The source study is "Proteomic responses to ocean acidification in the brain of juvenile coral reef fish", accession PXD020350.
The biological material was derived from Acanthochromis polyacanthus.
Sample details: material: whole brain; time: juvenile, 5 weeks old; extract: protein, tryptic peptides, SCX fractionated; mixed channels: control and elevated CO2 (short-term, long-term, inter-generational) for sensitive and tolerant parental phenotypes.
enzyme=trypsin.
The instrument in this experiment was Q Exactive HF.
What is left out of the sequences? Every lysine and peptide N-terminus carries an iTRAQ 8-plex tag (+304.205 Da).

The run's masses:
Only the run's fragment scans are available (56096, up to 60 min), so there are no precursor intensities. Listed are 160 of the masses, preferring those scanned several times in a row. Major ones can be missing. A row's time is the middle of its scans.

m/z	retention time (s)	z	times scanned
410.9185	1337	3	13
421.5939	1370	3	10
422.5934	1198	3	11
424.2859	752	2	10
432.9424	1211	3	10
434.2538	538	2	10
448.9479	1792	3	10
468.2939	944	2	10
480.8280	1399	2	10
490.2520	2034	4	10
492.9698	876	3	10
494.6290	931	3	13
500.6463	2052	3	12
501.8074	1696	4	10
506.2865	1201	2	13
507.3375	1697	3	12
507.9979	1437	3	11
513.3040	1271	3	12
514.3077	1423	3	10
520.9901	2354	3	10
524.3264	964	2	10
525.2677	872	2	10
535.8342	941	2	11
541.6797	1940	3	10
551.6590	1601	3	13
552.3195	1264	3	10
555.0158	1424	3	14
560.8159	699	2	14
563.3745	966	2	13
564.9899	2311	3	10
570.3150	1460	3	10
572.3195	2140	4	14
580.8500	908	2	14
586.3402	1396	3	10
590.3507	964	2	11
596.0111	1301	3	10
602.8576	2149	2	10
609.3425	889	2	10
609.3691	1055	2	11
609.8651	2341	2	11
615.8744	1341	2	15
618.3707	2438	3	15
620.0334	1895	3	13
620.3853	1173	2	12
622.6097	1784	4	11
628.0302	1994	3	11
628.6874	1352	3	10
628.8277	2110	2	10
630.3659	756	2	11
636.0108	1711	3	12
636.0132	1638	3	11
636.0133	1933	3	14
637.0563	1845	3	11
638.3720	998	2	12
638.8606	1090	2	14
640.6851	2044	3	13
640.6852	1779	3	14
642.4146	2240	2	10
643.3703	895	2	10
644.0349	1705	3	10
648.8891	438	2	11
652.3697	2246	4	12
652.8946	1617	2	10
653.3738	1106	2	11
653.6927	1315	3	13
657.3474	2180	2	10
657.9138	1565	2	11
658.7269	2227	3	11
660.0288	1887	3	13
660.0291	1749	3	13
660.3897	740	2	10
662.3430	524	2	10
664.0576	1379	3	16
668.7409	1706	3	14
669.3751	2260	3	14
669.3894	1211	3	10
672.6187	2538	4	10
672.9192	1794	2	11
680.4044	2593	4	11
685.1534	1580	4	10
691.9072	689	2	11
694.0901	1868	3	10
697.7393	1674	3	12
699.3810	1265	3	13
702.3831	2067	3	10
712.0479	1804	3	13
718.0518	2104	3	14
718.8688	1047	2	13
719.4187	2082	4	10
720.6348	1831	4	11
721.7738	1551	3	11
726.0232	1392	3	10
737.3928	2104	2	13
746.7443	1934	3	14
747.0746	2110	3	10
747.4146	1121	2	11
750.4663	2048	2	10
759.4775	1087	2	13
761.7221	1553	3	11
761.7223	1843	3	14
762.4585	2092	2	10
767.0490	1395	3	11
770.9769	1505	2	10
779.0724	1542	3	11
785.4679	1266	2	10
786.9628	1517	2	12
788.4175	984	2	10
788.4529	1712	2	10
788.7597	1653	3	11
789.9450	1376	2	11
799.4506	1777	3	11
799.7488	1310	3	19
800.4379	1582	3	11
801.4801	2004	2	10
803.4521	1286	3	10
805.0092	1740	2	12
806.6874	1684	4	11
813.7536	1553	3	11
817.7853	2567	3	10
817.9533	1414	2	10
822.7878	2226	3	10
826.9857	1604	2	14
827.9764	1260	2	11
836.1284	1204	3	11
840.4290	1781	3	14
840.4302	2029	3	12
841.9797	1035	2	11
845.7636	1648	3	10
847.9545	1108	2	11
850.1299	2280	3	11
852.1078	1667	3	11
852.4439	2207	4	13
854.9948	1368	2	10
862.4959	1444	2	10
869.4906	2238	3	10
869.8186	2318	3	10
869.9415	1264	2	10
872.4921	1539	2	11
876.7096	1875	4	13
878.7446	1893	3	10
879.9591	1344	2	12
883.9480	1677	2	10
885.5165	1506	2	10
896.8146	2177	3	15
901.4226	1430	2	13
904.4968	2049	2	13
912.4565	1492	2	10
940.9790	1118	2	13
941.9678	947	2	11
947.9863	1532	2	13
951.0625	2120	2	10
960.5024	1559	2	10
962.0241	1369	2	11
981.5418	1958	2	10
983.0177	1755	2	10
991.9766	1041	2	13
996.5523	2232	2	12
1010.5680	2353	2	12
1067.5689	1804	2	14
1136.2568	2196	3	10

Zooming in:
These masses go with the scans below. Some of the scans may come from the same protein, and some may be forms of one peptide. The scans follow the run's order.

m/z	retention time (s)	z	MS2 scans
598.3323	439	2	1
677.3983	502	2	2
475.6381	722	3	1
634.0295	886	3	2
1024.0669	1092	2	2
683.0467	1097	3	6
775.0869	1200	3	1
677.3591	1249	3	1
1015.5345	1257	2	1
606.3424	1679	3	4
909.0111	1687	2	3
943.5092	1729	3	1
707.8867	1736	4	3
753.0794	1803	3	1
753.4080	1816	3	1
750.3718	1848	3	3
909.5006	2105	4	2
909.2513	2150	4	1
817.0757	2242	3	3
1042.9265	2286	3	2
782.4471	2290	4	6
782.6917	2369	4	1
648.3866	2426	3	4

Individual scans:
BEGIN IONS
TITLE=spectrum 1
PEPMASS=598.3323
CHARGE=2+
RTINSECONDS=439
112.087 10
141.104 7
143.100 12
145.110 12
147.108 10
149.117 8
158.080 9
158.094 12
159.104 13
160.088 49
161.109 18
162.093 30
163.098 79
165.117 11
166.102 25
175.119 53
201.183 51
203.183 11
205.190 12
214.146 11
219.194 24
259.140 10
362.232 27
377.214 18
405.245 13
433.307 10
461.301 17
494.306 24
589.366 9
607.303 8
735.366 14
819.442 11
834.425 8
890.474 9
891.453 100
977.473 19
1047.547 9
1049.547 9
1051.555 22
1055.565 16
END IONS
Marked peaks: immonium R-NH3 = 112.09, y1-NH3 = 158.09, y1 = 175.12, y2-NH3 = 259.14, b1 = 362.23, y3 = 377.21, a2 = 433.31, b2 = 461.30, b3 = 589.37, y5 = 607.30, y6 = 735.37, b5 = 819.44, y7 = 834.43
Candidate: GVQTETTR
Estimated confidence: 99%
From: Inositol polyphosphate-5-phosphatase Jb (A0A3Q1F3U2)

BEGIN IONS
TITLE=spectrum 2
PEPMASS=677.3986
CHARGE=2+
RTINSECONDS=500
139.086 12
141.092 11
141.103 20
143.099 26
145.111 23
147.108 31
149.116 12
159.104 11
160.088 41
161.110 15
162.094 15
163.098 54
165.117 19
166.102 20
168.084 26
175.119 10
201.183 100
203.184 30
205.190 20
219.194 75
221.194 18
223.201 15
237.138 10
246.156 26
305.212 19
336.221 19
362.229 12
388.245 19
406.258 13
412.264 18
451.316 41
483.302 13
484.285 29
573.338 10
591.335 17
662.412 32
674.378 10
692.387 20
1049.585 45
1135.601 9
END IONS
Marked peaks: tag ion = 305.21, b1 = 406.26, y1 = 451.32, b3 = 591.34, y3 = 662.41, b4-H2O = 674.38, b4 = 692.39
Candidate: TGQTPNK
Estimated confidence: 90%
From: SET nuclear proto-oncogene b (A0A3Q1GF54)

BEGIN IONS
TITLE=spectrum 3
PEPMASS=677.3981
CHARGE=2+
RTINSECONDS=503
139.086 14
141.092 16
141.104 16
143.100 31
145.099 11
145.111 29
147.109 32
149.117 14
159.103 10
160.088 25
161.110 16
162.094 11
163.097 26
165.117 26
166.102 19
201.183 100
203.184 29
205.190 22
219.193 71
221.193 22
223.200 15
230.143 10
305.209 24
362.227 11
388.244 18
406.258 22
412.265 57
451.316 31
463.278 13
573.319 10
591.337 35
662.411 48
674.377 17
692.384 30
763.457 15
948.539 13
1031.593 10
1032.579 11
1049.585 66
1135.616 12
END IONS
The same precursor as scan 2 and at about the same time. Shared peaks include that scan's b1, b3, b4, y1 and y3.
Marked peaks: tag ion = 305.21, b1 = 406.26, y1 = 451.32, b2 = 463.28, b3 = 591.34, y3 = 662.41, b4-H2O = 674.38, b4 = 692.38, y4 = 763.46, y6 = 948.54
Candidate: TGQTPNK
Estimated confidence: 99%
From: SET nuclear proto-oncogene b (A0A3Q1GF54)

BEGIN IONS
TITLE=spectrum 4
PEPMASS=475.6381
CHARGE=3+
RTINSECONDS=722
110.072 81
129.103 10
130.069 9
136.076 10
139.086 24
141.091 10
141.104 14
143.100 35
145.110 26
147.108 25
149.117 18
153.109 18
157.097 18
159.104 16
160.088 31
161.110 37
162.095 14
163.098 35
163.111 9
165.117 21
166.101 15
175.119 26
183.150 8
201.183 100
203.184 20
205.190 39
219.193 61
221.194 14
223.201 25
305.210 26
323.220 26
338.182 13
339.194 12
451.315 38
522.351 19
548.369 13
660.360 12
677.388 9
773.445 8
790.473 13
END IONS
Marked peaks: tag ion = 305.21, b3^2+ = 339.19, y1 = 451.32, y2 = 522.35, b3-NH3 = 660.36, b3 = 677.39, b4-NH3 = 773.45, b4 = 790.47
Candidate: RSELIAK
Estimated confidence: 90%
From: SET nuclear proto-oncogene b (A0A3Q1GF54)

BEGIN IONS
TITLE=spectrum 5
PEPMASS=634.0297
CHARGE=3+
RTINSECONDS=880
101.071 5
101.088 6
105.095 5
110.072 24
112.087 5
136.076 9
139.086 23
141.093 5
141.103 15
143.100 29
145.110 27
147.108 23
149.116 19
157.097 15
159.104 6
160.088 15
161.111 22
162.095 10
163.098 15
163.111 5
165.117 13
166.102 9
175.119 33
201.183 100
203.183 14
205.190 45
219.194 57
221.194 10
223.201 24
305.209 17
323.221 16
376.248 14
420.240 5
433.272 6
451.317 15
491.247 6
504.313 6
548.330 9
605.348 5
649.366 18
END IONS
Marked peaks: immonium R-NH3 = 112.09, immonium Y = 136.08, y1 = 175.12, b1 = 376.25, b2 = 433.27, b3 = 504.31, y5 = 649.37
Candidate: AGAAEKDTPLYR
Estimated confidence: 90%
From: phosphopyruvate hydratase (A0A3Q1FKE7)

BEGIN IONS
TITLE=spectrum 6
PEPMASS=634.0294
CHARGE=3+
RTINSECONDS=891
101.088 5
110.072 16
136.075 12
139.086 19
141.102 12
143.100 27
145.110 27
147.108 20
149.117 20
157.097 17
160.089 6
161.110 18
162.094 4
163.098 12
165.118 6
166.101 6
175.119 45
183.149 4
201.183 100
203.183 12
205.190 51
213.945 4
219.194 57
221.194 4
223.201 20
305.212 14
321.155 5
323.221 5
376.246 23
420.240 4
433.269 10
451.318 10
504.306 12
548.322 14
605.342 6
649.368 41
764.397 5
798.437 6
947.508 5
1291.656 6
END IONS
The same precursor as scan 5 and at about the same time. Recurring here: that scan's b1, b2, b3, y1 and y5.
Marked peaks: immonium Y = 136.08, y1 = 175.12, tag ion = 305.21, y2-NH3 = 321.16, b1 = 376.25, b2 = 433.27, b3 = 504.31, y4 = 548.32, y5 = 649.37, y6 = 764.40
Candidate: AGAAEKDTPLYR
Estimated confidence: 99%
From: phosphopyruvate hydratase (A0A3Q1FKE7)

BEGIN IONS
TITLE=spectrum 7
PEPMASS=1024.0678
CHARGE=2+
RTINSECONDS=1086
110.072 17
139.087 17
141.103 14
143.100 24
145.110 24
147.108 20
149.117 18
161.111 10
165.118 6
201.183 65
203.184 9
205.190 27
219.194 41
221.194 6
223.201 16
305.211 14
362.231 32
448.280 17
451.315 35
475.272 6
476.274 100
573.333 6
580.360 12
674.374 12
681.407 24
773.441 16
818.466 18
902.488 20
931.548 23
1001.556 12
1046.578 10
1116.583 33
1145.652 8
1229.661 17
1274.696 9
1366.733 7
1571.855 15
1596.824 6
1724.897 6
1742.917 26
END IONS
Marked peaks: immonium H = 110.07, tag ion = 305.21, b1 = 362.23, a2 = 448.28, y1 = 451.32, b2 = 476.27, b3 = 573.33, y2 = 580.36, b4 = 674.37, y3 = 681.41, b5 = 773.44, y4 = 818.47, b6 = 902.49, y5 = 931.55, b7 = 1001.56, y6 = 1046.58, b8 = 1116.58, y7 = 1145.65, b9 = 1229.66, y8 = 1274.70, b10 = 1366.73, y11 = 1571.86, b12 = 1596.82
Candidate: GNPTVEVDLHTEK
Estimated confidence: 99%
From: phosphopyruvate hydratase (A0A3Q1FKE7)

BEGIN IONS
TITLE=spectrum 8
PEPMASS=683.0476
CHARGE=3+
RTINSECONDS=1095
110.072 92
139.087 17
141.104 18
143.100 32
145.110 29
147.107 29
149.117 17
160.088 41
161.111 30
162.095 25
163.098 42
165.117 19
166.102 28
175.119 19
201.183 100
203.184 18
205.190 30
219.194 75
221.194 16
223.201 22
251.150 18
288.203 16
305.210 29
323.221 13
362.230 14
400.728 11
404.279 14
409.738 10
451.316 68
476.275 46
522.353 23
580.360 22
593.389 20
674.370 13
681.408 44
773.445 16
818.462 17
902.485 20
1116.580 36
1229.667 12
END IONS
Same neutral mass as scan 7, in a different charge state and at about the same time. Shared peaks include that scan's b5, b6, b8, b9, y1, y2, y3 and y4.
Marked peaks: immonium H = 110.07, tag ion = 305.21, b1 = 362.23, y4-H2O^2+ = 400.73, y4^2+ = 409.74, y1 = 451.32, b2 = 476.28, y2 = 580.36, b4 = 674.37, y3 = 681.41, b5 = 773.45, y4 = 818.46, b6 = 902.49, b8 = 1116.58, b9 = 1229.67
Candidate: GNPTVEVDLHTEK
Estimated confidence: 99%
From: phosphopyruvate hydratase (A0A3Q1FKE7)

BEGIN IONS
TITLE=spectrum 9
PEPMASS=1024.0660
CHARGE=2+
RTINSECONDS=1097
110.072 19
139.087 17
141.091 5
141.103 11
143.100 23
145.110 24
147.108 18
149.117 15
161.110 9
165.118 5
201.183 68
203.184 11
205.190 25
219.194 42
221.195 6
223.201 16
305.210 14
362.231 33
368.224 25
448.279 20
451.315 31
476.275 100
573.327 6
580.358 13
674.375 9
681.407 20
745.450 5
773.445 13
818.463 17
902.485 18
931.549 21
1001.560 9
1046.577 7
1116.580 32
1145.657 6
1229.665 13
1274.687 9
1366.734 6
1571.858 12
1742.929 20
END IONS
The same neutral mass as scan 8, at another charge and at about the same time. The peaks in common include that scan's b5, b6, b8, b9, y1, y2, y3 and y4.
Marked peaks: immonium H = 110.07, tag ion = 305.21, b1 = 362.23, a2 = 448.28, y1 = 451.32, b2 = 476.28, b3 = 573.33, y2 = 580.36, b4 = 674.38, y3 = 681.41, a5 = 745.45, b5 = 773.45, y4 = 818.46, b6 = 902.49, y5 = 931.55, b7 = 1001.56, y6 = 1046.58, b8 = 1116.58, y7 = 1145.66, b9 = 1229.67, y8 = 1274.69, b10 = 1366.73, y11 = 1571.86
Candidate: GNPTVEVDLHTEK
Estimated confidence: 99%
From: phosphopyruvate hydratase (A0A3Q1FKE7)

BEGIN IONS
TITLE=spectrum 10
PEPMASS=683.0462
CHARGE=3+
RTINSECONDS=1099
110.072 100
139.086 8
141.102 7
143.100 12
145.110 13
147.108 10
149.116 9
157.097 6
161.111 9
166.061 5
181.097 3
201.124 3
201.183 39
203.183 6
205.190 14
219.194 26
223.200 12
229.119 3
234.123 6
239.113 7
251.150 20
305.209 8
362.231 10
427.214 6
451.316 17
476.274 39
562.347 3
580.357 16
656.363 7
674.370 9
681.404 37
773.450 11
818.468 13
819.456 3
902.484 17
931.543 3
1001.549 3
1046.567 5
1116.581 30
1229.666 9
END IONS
Same neutral mass as scan 9, in a different charge state and at about the same time. Shared peaks include scan 9's b8, b9, y1, y2, y3, y4, y5 and y6.
Marked peaks: immonium H = 110.07, internal TV = 201.12, internal HT = 239.11, internal LH = 251.15, tag ion = 305.21, b1 = 362.23, internal PTVE = 427.21, y1 = 451.32, b2 = 476.27, y2-H2O = 562.35, y2 = 580.36, b4-H2O = 656.36, b4 = 674.37, y3 = 681.40, b5 = 773.45, y4 = 818.47, b6 = 902.48, y5 = 931.54, b7 = 1001.55, y6 = 1046.57, b8 = 1116.58, b9 = 1229.67
Candidate: GNPTVEVDLHTEK
Estimated confidence: 99%
From: phosphopyruvate hydratase (A0A3Q1FKE7)

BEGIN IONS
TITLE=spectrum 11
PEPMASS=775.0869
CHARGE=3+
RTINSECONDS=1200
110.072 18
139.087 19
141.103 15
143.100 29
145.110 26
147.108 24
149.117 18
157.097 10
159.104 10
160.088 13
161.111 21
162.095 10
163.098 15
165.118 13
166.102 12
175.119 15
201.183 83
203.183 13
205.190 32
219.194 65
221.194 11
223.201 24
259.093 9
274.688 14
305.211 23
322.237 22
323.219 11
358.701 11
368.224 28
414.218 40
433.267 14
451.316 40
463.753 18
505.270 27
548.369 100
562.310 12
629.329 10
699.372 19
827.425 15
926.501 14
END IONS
Marked peaks: immonium H = 110.07, y2^2+ = 274.69, tag ion = 305.21, b4^2+ = 414.22, b1 = 433.27, y1 = 451.32, b5^2+ = 463.75, b6-H2O^2+ = 505.27, y2 = 548.37, b2 = 562.31, b8-H2O^2+ = 629.33, b3 = 699.37, b4 = 827.43, b5 = 926.50
Candidate: QEHQVTFTEEELPK
Estimated confidence: 99%
From: Inositol polyphosphate-5-phosphatase Jb (A0A3Q1F3U2)

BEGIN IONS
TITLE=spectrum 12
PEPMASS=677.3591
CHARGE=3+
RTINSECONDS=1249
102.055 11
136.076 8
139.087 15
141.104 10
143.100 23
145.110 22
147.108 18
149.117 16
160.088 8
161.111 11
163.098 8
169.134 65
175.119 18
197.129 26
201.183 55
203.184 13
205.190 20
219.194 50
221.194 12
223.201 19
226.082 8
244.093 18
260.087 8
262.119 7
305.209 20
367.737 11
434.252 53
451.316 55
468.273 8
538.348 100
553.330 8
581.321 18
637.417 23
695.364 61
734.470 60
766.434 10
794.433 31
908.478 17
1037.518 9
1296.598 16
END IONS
Marked peaks: immonium E = 102.06, internal PV-CO = 169.13, internal PV = 197.13, internal NE-H2O = 226.08, internal NE = 244.09, internal SGD = 260.09, internal FN = 262.12, tag ion = 305.21, y4^2+ = 367.74, b1 = 434.25, y1 = 451.32, y2 = 538.35, a2 = 553.33, b2 = 581.32, y3 = 637.42, b3 = 695.36, y4 = 734.47, a4 = 766.43, b4 = 794.43, b5 = 908.48, b6 = 1037.52, b9 = 1296.60
Candidate: EFNVNESGDPVSK
Estimated confidence: 99%
From: SET nuclear proto-oncogene b (A0A3Q1GF54)

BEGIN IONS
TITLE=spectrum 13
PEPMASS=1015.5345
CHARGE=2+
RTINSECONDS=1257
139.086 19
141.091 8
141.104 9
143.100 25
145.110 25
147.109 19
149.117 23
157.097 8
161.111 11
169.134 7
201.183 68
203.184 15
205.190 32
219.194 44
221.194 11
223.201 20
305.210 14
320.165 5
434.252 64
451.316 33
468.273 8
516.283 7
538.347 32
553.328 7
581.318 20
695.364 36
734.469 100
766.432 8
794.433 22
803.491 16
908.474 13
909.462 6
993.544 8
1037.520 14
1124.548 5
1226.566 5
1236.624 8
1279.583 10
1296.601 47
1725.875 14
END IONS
Same neutral mass as scan 12, in a different charge state and at about the same time. Recurring here: scan 12's b3, b4, b5, b6, b9, y1, y2 and y4.
Marked peaks: tag ion = 305.21, b1 = 434.25, y1 = 451.32, y2 = 538.35, a2 = 553.33, b2 = 581.32, b3 = 695.36, y4 = 734.47, a4 = 766.43, b4 = 794.43, b5 = 908.47, y7 = 993.54, b6 = 1037.52, b7 = 1124.55, y9 = 1236.62, b9-NH3 = 1279.58, b9 = 1296.60
Candidate: EFNVNESGDPVSK
Estimated confidence: 99%
From: SET nuclear proto-oncogene b (A0A3Q1GF54)

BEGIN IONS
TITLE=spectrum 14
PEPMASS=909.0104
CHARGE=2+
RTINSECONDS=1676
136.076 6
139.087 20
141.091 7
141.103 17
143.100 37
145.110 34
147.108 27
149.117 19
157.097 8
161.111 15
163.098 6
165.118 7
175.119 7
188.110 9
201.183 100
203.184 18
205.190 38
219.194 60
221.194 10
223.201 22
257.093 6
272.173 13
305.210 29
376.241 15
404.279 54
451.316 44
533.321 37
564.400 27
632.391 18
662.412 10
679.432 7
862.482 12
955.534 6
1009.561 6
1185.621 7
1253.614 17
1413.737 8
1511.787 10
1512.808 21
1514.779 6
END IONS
Marked peaks: tag ion = 305.21, b1 = 404.28, y1 = 451.32, b2 = 533.32, y2 = 564.40, b3 = 632.39, y3 = 679.43, b5 = 862.48, y5 = 955.53, y7 = 1185.62, b8 = 1253.61, y9 = 1413.74
Candidate: VEVTEFEDIK
Estimated confidence: 99%
From: SET nuclear proto-oncogene b (A0A3Q1GF54)

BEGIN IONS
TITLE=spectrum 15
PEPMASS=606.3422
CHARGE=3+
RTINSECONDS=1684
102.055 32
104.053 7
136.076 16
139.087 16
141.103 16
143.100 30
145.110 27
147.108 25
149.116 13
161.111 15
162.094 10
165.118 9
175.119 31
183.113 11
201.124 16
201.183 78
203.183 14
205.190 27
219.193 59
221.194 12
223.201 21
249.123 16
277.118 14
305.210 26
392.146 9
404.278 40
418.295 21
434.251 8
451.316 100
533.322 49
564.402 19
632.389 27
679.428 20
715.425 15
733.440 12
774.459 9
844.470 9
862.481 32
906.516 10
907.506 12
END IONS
The same neutral mass as scan 14, in a different charge state and at about the same time. The peaks in common include that scan's b1, b2, b3, b5, y1, y2 and y3.
Marked peaks: immonium E = 102.06, tag ion = 305.21, internal FED = 392.15, b1 = 404.28, y1 = 451.32, b2 = 533.32, y2 = 564.40, b3 = 632.39, y3 = 679.43, b4-H2O = 715.43, b4 = 733.44, b5-H2O = 844.47, b5 = 862.48
Candidate: VEVTEFEDIK
Estimated confidence: 99%
From: SET nuclear proto-oncogene b (A0A3Q1GF54)

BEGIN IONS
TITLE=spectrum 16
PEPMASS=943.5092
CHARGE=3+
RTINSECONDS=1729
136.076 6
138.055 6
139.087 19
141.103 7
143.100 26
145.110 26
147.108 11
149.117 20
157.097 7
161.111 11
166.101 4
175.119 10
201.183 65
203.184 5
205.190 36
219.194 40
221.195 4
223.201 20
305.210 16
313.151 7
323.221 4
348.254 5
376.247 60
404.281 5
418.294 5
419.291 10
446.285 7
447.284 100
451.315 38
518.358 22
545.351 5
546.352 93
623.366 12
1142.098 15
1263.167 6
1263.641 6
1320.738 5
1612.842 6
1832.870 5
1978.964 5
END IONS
Marked peaks: immonium Y = 136.08, tag ion = 305.21, internal PSGA = 313.15, a1 = 348.25, b1 = 376.25, a2 = 419.29, b2 = 447.28, y1 = 451.32, a3 = 518.36, b3 = 546.35, y3 = 623.37, y19^2+ = 1142.10, y9 = 1320.74, y11 = 1612.84
Candidate: AAVPSGASTGIYEALELRDGDK
Estimated confidence: 90%
From: phosphopyruvate hydratase (A0A3Q1FKE7)

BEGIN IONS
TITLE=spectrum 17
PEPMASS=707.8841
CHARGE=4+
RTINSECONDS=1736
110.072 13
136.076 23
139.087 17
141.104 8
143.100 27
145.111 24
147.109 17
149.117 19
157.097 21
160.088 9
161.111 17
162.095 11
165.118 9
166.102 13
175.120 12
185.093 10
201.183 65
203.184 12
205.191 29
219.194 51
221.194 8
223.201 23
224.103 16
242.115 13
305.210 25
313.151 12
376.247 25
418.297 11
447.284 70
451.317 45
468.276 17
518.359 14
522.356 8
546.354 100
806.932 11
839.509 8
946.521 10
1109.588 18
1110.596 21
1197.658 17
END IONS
Same neutral mass as scan 16, at another charge and at about the same time. Recurring here: scan 16's b1, b2, b3 and y1.
Marked peaks: immonium Y = 136.08, internal PSG-H2O = 224.10, internal PSG = 242.12, tag ion = 305.21, internal PSGA = 313.15, b1 = 376.25, b2 = 447.28, y1 = 451.32, a3 = 518.36, b3 = 546.35, y11^2+ = 806.93
Candidate: AAVPSGASTGIYEALELRDGDK
Estimated confidence: 60%
From: phosphopyruvate hydratase (A0A3Q1FKE7), if the peptide is right

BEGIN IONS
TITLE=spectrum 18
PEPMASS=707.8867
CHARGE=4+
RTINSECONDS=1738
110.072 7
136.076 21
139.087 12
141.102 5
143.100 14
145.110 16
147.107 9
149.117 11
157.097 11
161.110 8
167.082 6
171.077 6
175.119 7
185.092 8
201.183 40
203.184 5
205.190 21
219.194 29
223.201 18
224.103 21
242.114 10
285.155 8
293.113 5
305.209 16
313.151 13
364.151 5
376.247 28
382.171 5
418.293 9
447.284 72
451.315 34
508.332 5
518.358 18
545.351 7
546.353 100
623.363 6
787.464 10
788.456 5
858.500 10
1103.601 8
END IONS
The same neutral mass as scan 16, at another charge and at about the same time. The peaks in common include that scan's b1, b2, b3, y1 and y3.
Marked peaks: immonium Y = 136.08, internal PS-CO = 157.10, internal PS-H2O = 167.08, internal PS = 185.09, internal PSG-H2O = 224.10, internal PSG = 242.11, internal YE = 293.11, tag ion = 305.21, internal PSGA = 313.15, internal YEA = 364.15, b1 = 376.25, b2 = 447.28, y1 = 451.32, a3 = 518.36, b3 = 546.35, y3 = 623.36, b6 = 787.46, b7 = 858.50, b10 = 1103.60
Candidate: AAVPSGASTGIYEALELRDGDK
Estimated confidence: 90%
From: phosphopyruvate hydratase (A0A3Q1FKE7)

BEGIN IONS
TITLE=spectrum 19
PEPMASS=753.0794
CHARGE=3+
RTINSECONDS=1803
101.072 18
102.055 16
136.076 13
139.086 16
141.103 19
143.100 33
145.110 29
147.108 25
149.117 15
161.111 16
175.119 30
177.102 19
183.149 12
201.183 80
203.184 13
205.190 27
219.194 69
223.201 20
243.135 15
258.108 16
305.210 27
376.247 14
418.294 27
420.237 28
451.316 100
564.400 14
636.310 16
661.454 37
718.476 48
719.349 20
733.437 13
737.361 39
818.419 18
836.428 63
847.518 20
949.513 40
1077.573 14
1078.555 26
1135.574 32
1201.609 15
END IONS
Marked peaks: immonium Q = 101.07, immonium E = 102.06, internal LE = 243.14, internal QE = 258.11, tag ion = 305.21, b1 = 420.24, y1 = 451.32, y2 = 564.40, b3 = 636.31, y3 = 661.45, y4 = 718.48, b4-H2O = 719.35, b4 = 737.36, b5-H2O = 818.42, b5 = 836.43, y5 = 847.52, b6 = 949.51, b7 = 1078.56, b8 = 1135.57
Candidate: DSETVLEGFQEGPLK
Estimated confidence: 99%
From: Inositol polyphosphate-5-phosphatase Jb (A0A3Q1F3U2)

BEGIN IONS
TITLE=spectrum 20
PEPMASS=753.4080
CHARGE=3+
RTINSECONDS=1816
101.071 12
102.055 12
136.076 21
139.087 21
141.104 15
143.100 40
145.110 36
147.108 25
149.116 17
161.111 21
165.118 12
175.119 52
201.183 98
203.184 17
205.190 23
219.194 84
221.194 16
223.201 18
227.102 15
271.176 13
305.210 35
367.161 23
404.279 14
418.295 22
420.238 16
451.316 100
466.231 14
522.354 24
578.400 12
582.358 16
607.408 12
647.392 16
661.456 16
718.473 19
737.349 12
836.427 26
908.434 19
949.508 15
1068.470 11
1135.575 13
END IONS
Marked peaks: immonium Q = 101.07, immonium E = 102.06, tag ion = 305.21, b1 = 420.24, y1 = 451.32, y3 = 661.46, y4 = 718.47, b5 = 836.43, b6 = 949.51, b8 = 1135.58
Candidate: DSETVLEGFQEGPLK with an M+1 precursor
Estimated confidence: 90%
Could also be: DSETVLEGFQ[+0.9840]EGPLK (confidence 10%)
From: Inositol polyphosphate-5-phosphatase Jb (A0A3Q1F3U2)

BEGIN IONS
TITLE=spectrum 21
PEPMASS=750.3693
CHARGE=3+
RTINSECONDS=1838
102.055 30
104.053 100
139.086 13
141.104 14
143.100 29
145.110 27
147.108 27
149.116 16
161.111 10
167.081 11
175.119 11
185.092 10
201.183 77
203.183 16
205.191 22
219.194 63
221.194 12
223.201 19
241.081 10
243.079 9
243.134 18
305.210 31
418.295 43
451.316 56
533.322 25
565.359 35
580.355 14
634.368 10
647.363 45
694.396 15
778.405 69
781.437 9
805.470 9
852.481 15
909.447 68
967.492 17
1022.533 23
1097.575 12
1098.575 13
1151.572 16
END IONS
Marked peaks: immonium E = 102.06, immonium M = 104.05, internal IE = 243.13, tag ion = 305.21, b1 = 418.30, y1 = 451.32, b2 = 533.32, y2 = 565.36, b3 = 647.36, y3 = 694.40, b4 = 778.41, y5 = 852.48, b5 = 909.45, y6 = 967.49, b6 = 1022.53, b7 = 1151.57
Candidate: LDNMMIEMDGTENK
Estimated confidence: 99%
From: phosphopyruvate hydratase (A0A3Q1FKE7)

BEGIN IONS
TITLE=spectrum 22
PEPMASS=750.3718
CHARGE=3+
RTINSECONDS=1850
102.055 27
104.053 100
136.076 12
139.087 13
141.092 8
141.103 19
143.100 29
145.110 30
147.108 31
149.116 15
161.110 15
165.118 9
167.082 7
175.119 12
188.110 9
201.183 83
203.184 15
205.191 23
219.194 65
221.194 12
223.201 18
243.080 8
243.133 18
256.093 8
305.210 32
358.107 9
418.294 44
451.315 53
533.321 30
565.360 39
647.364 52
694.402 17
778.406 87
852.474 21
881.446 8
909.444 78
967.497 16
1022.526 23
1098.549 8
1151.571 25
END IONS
Same precursor as scan 21 and at about the same time. The peaks in common include scan 21's b5, b6, b7, y1, y2, y3, y5 and y6.
Marked peaks: immonium E = 102.06, immonium M = 104.05, internal IE = 243.13, tag ion = 305.21, b1 = 418.29, y1 = 451.32, b2 = 533.32, y2 = 565.36, b3 = 647.36, y3 = 694.40, b4 = 778.41, y5 = 852.47, a5 = 881.45, b5 = 909.44, y6 = 967.50, b6 = 1022.53, b7 = 1151.57
Candidate: LDNMMIEMDGTENK
Estimated confidence: 99%
From: phosphopyruvate hydratase (A0A3Q1FKE7)

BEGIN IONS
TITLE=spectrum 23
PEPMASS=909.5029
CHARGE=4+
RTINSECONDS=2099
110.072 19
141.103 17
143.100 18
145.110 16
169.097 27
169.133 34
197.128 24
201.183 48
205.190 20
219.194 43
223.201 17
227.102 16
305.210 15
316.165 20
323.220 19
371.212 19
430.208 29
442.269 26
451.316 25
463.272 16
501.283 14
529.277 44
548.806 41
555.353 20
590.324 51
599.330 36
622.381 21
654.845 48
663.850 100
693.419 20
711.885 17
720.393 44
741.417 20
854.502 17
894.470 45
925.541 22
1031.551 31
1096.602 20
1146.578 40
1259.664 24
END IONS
Marked peaks: immonium H = 110.07, internal PA-CO = 141.10, internal PA = 169.10, internal PV-CO = 169.13, internal PV = 197.13, tag ion = 305.21, internal PAF = 316.17, b4^2+ = 371.21, internal PAFN = 430.21, b1 = 442.27, y1 = 451.32, b6^2+ = 463.27, internal PAFNV = 529.28, b8^2+ = 548.81, b2 = 555.35, b9-H2O^2+ = 590.32, b9^2+ = 599.33, y3 = 622.38, b10-H2O^2+ = 654.85, b10^2+ = 663.85, y4 = 693.42, b11-NH3^2+ = 711.89, b11^2+ = 720.39, b4 = 741.42, b5 = 854.50, y15^2+ = 894.47, b6 = 925.54, y8 = 1031.55, b8 = 1096.60, y9 = 1146.58, y10 = 1259.66
Candidate: HIADLAGNTELVLPVPAFNVIN[+0.9840]GGSHAGNK
Estimated confidence: 98%
From: phosphopyruvate hydratase (A0A3Q1FKE7)

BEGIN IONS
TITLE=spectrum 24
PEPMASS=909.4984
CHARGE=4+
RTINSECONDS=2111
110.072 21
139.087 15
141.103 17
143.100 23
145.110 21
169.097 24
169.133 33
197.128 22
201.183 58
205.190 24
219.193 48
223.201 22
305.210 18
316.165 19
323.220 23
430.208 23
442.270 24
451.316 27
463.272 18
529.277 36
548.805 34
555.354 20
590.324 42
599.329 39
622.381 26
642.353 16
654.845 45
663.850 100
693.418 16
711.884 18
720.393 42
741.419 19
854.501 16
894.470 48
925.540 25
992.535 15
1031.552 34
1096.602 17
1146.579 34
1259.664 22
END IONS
Same precursor as scan 23 and at about the same time. Recurring here: that scan's b11^2+, y1, y3, y4, y8, y9, y10 and y15^2+.
Marked peaks: immonium H = 110.07, internal PA-CO = 141.10, internal PA = 169.10, internal PV-CO = 169.13, internal PV = 197.13, tag ion = 305.21, internal PAF = 316.17, internal PAFN = 430.21, b1 = 442.27, y1 = 451.32, b6^2+ = 463.27, internal PAFNV = 529.28, b8^2+ = 548.81, b2 = 555.35, b9-H2O^2+ = 590.32, b9^2+ = 599.33, y3 = 622.38, b10-H2O^2+ = 654.85, b10^2+ = 663.85, y4 = 693.42, b11-NH3^2+ = 711.88, b11^2+ = 720.39, b4 = 741.42, b5 = 854.50, y15^2+ = 894.47, b6 = 925.54, y17^2+ = 992.54, y8 = 1031.55, b8 = 1096.60, y9 = 1146.58, y10 = 1259.66
Candidate: HIADLAGNTELVLPVPAFNVIN[+0.9840]GGSHAGNK
Estimated confidence: 98%
From: phosphopyruvate hydratase (A0A3Q1FKE7)

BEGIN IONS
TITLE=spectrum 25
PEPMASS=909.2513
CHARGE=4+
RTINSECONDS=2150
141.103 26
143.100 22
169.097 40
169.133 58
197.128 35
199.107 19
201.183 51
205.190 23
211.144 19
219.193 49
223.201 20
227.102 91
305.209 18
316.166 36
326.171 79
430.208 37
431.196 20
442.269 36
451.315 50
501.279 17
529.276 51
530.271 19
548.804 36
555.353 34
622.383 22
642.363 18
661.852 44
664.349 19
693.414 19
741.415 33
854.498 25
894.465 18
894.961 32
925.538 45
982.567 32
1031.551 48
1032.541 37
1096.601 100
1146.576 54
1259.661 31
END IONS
Relative to scan 24, this peptide measures about 0.99 Da lighter. Shared peaks include that scan's b5, b6, b8, b8^2+, y1, y3, y4 and y8.
Marked peaks: tag ion = 305.21, internal PAF = 316.17, internal PAFN = 430.21, b1 = 442.27, y1 = 451.32, internal PAFNV = 529.28, b8^2+ = 548.80, b2 = 555.35, y3 = 622.38, y4 = 693.41, b4 = 741.42, b5 = 854.50, b6 = 925.54, b7 = 982.57, y8 = 1031.55, b8 = 1096.60
Candidate: HIADLAGNTELVLPVPAFNVINGGSHAGNK
Estimated confidence: 90%
From: phosphopyruvate hydratase (A0A3Q1FKE7)

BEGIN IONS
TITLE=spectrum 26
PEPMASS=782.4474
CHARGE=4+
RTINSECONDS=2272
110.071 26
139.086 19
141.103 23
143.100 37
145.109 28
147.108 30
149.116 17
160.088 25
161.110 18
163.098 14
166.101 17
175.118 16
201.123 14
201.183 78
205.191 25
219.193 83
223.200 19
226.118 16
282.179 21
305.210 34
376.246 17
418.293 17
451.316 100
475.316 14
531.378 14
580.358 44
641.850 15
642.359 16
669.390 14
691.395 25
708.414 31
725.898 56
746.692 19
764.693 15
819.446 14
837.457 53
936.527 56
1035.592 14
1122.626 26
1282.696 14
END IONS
Marked peaks: immonium H = 110.07, internal IS = 201.12, internal GPA = 226.12, internal PAL = 282.18, tag ion = 305.21, b1 = 376.25, y1 = 451.32, b2 = 475.32, y2 = 580.36, b10^2+ = 641.85, b4 = 669.39, y3-NH3 = 691.40, y3 = 708.41, b12^2+ = 725.90, y4-H2O = 819.45, y4 = 837.46, y5 = 936.53, y6 = 1035.59, y7 = 1122.63, b10 = 1282.70
Candidate: AVGHINDTLGPALIASGISVVEQEK
Estimated confidence: 98%
From: phosphopyruvate hydratase (A0A3Q1FKE7)

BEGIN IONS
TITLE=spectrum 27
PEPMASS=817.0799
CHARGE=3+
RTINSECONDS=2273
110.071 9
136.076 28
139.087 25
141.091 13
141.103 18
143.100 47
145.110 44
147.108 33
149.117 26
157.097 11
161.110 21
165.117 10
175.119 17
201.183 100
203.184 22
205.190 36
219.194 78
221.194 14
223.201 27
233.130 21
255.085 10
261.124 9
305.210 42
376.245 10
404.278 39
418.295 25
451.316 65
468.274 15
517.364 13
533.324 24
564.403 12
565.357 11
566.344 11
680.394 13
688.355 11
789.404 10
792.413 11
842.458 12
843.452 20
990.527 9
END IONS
Marked peaks: immonium Y = 136.08, tag ion = 305.21, b1 = 418.30, y1 = 451.32, b2 = 533.32, y2 = 565.36, b3 = 680.39, b4 = 843.45, b5 = 990.53
Candidate: IDFYFDENPYFENK
Estimated confidence: 99%
From: SET nuclear proto-oncogene b (A0A3Q1GF54)

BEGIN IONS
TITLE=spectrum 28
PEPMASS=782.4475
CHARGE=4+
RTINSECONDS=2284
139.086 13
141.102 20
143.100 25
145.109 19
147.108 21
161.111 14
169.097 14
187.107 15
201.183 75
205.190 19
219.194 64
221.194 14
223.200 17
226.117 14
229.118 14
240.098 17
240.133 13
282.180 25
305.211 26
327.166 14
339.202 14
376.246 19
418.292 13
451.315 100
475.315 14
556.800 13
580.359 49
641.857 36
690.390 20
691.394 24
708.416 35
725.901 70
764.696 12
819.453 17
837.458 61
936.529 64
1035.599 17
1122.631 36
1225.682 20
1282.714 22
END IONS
The same precursor as scan 26 and at about the same time. The peaks in common include scan 26's b12^2+, y1, y2, y3, y4, y5, y6 and y7.
Marked peaks: internal PA-CO = 141.10, internal PA = 169.10, internal SV = 187.11, internal GPA = 226.12, internal VE = 229.12, internal PAL = 282.18, tag ion = 305.21, internal LGPA = 339.20, b1 = 376.25, y1 = 451.32, b2 = 475.32, b8^2+ = 556.80, y2 = 580.36, b10^2+ = 641.86, b11^2+ = 690.39, y3-NH3 = 691.39, y3 = 708.42, b12^2+ = 725.90, y4-H2O = 819.45, y4 = 837.46, y5 = 936.53, y6 = 1035.60, y7 = 1122.63, b9 = 1225.68, b10 = 1282.71
Candidate: AVGHINDTLGPALIASGISVVEQEK
Estimated confidence: 98%
From: phosphopyruvate hydratase (A0A3Q1FKE7)

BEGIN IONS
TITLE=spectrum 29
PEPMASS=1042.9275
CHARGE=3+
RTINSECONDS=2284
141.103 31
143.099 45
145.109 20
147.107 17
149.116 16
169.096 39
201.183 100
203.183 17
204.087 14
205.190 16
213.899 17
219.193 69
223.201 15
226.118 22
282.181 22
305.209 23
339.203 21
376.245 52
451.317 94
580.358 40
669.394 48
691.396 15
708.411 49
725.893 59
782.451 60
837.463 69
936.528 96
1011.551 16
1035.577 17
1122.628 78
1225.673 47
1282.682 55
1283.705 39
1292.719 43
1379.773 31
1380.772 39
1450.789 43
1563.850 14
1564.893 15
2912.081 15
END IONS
The same neutral mass as scan 26, in a different charge state and at about the same time. The peaks in common include scan 26's b10, b12^2+, y1, y2, y3, y4, y5 and y7.
Marked peaks: internal PA-CO = 141.10, internal PA = 169.10, internal GPA = 226.12, internal PAL = 282.18, tag ion = 305.21, internal LGPA = 339.20, b1 = 376.25, y1 = 451.32, y2 = 580.36, b4 = 669.39, y3-NH3 = 691.40, y3 = 708.41, b12^2+ = 725.89, b13^2+ = 782.45, y4 = 837.46, y5 = 936.53, b7 = 1011.55, y7 = 1122.63, b9 = 1225.67, b10 = 1282.68, y9 = 1292.72, b11 = 1379.77, b11 M+1 = 1380.77, b12 = 1450.79, b13 = 1563.85
Candidate: AVGHINDTLGPALIASGISVVEQEK
Estimated confidence: 99%
From: phosphopyruvate hydratase (A0A3Q1FKE7)

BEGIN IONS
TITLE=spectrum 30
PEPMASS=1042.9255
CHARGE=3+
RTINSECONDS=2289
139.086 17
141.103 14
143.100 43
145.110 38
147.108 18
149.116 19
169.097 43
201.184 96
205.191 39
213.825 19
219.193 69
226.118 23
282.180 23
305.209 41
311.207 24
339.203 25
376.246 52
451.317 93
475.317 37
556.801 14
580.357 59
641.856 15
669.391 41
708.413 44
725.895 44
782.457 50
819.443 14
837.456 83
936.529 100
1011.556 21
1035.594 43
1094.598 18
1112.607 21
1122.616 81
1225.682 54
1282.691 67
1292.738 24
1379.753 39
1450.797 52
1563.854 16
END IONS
Same neutral mass as scan 26, at another charge and at about the same time. Recurring here: scan 26's b12^2+, y1, y2, y3, y4, y5, y6 and y7.
Marked peaks: internal PA-CO = 141.10, internal PA = 169.10, internal GPA = 226.12, internal PAL = 282.18, tag ion = 305.21, internal LGPA = 339.20, b1 = 376.25, y1 = 451.32, b2 = 475.32, b8^2+ = 556.80, y2 = 580.36, b10^2+ = 641.86, b4 = 669.39, y3 = 708.41, b12^2+ = 725.90, b13^2+ = 782.46, y4-H2O = 819.44, y4 = 837.46, y5 = 936.53, b7 = 1011.56, y6 = 1035.59, b8-H2O = 1094.60, b8 = 1112.61, y7 = 1122.62, b9 = 1225.68, b10 = 1282.69, y9 = 1292.74, b11 = 1379.75, b12 = 1450.80, b13 = 1563.85
Candidate: AVGHINDTLGPALIASGISVVEQEK
Estimated confidence: 99%
From: phosphopyruvate hydratase (A0A3Q1FKE7)

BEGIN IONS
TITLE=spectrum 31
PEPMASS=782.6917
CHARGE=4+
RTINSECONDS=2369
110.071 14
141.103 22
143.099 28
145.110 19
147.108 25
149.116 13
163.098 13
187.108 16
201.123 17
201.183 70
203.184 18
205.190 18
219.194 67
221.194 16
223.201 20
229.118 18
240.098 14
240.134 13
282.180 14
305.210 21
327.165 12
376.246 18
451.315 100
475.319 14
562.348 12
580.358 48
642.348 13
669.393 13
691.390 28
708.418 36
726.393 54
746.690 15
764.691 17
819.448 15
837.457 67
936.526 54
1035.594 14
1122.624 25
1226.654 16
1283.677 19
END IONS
Relative to scan 28, this peptide measures about 0.98 Da heavier. Recurring here: scan 28's b2, y1, y2, y3, y4, y5, y6 and y7. Moved by the same mass, divided by the ion's charge: scan 28's b9 to 1226.65, b10 to 1283.68, b10^2+ to 642.35, b12^2+ to 726.39.
Marked peaks: immonium H = 110.07, internal SV = 187.11, internal IS = 201.12, internal IN[+0.9840] = 229.12, internal PAL = 282.18, tag ion = 305.21, b1 = 376.25, y1 = 451.32, b2 = 475.32, y2-H2O = 562.35, y2 = 580.36, b10^2+ = 642.35, b4 = 669.39, y3-NH3 = 691.39, y3 = 708.42, b12^2+ = 726.39, y4-H2O = 819.45, y4 = 837.46, y5 = 936.53, y6 = 1035.59, y7 = 1122.62, b9 = 1226.65, b10 = 1283.68
Candidate: AVGHIN[+0.9840]DTLGPALIASGISVVEQEK
Estimated confidence: 90%
From: phosphopyruvate hydratase (A0A3Q1FKE7)

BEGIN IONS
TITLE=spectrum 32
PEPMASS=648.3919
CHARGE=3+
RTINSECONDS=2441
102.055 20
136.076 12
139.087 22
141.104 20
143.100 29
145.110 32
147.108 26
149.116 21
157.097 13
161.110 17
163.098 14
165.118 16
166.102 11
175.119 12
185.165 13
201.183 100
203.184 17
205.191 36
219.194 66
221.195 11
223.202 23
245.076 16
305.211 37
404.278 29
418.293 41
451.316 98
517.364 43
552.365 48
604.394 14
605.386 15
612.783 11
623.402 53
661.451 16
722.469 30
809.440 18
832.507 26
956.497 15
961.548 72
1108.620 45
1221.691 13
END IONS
Marked peaks: immonium E = 102.06, internal DE = 245.08, tag ion = 305.21, b1 = 418.29, y1 = 451.32, b2 = 517.36, y2 = 552.37, b3 = 604.39, y3-H2O = 605.39, y3 = 623.40, y4 = 722.47, b5 = 832.51, b6 = 961.55, b7 = 1108.62, b8 = 1221.69
Candidate: LVSLDEFLVATK
Estimated confidence: 99%
From: Nucleobindin 2a (A0A3Q1EHM4)

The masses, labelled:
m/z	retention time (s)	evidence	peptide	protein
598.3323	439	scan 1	GVQTETTR	Inositol polyphosphate-5-phosphatase Jb (A0A3Q1F3U2)
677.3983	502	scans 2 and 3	TGQTPNK	SET nuclear proto-oncogene b (A0A3Q1GF54)
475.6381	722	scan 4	RSELIAK	SET nuclear proto-oncogene b (A0A3Q1GF54)
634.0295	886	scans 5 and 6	AGAAEKDTPLYR	phosphopyruvate hydratase (A0A3Q1FKE7)
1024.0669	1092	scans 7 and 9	GNPTVEVDLHTEK	phosphopyruvate hydratase (A0A3Q1FKE7)
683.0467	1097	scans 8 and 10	GNPTVEVDLHTEK	phosphopyruvate hydratase (A0A3Q1FKE7)
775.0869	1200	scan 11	QEHQVTFTEEELPK	Inositol polyphosphate-5-phosphatase Jb (A0A3Q1F3U2)
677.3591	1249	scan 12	EFNVNESGDPVSK	SET nuclear proto-oncogene b (A0A3Q1GF54)
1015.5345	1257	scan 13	EFNVNESGDPVSK	SET nuclear proto-oncogene b (A0A3Q1GF54)
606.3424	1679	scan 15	VEVTEFEDIK	SET nuclear proto-oncogene b (A0A3Q1GF54)
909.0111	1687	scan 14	VEVTEFEDIK	SET nuclear proto-oncogene b (A0A3Q1GF54)
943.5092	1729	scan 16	AAVPSGASTGIYEALELRDGDK	phosphopyruvate hydratase (A0A3Q1FKE7)
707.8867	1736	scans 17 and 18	AAVPSGASTGIYEALELRDGDK	phosphopyruvate hydratase (A0A3Q1FKE7)
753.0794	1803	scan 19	DSETVLEGFQEGPLK	Inositol polyphosphate-5-phosphatase Jb (A0A3Q1F3U2)
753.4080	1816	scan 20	DSETVLEGFQEGPLK with an M+1 precursor	Inositol polyphosphate-5-phosphatase Jb (A0A3Q1F3U2)
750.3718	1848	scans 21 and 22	LDNMMIEMDGTENK	phosphopyruvate hydratase (A0A3Q1FKE7)
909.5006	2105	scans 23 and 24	HIADLAGNTELVLPVPAFNVIN[+0.9840]GGSHAGNK	phosphopyruvate hydratase (A0A3Q1FKE7)
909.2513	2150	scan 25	HIADLAGNTELVLPVPAFNVINGGSHAGNK	phosphopyruvate hydratase (A0A3Q1FKE7)
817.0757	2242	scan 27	IDFYFDENPYFENK	SET nuclear proto-oncogene b (A0A3Q1GF54)
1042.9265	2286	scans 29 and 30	AVGHINDTLGPALIASGISVVEQEK	phosphopyruvate hydratase (A0A3Q1FKE7)
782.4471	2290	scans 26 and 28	AVGHINDTLGPALIASGISVVEQEK	phosphopyruvate hydratase (A0A3Q1FKE7)
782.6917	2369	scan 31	AVGHIN[+0.9840]DTLGPALIASGISVVEQEK	phosphopyruvate hydratase (A0A3Q1FKE7)
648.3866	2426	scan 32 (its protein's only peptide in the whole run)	LVSLDEFLVATK	Nucleobindin 2a (A0A3Q1EHM4) (rests on one peptide)

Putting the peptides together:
- Scans 1, 11, 19 and 20: 3 peptides of Inositol polyphosphate-5-phosphatase Jb (A0A3Q1F3U2). These scans cover residues 23-30, 139-153 and 310-323 of its 369 residues.
- Scans 2, 3, 4, 12, 13, 14, 15 and 27: 5 peptides of SET nuclear proto-oncogene b (A0A3Q1GF54). These scans cover residues 70-76, 109-118, 123-136, 141-153 and 169-175 of its 277 residues.
- Scans 5, 6, 7, 8, 9, 10, 16, 18, 21, 22, 23, 24, 25, 26, 28, 29, 30 and 31: 6 peptides of phosphopyruvate hydratase (A0A3Q1FKE7). These scans cover residues 16-28, 33-54, 65-103 and 121-162 of its 434 residues. Scan 17 may belong here too.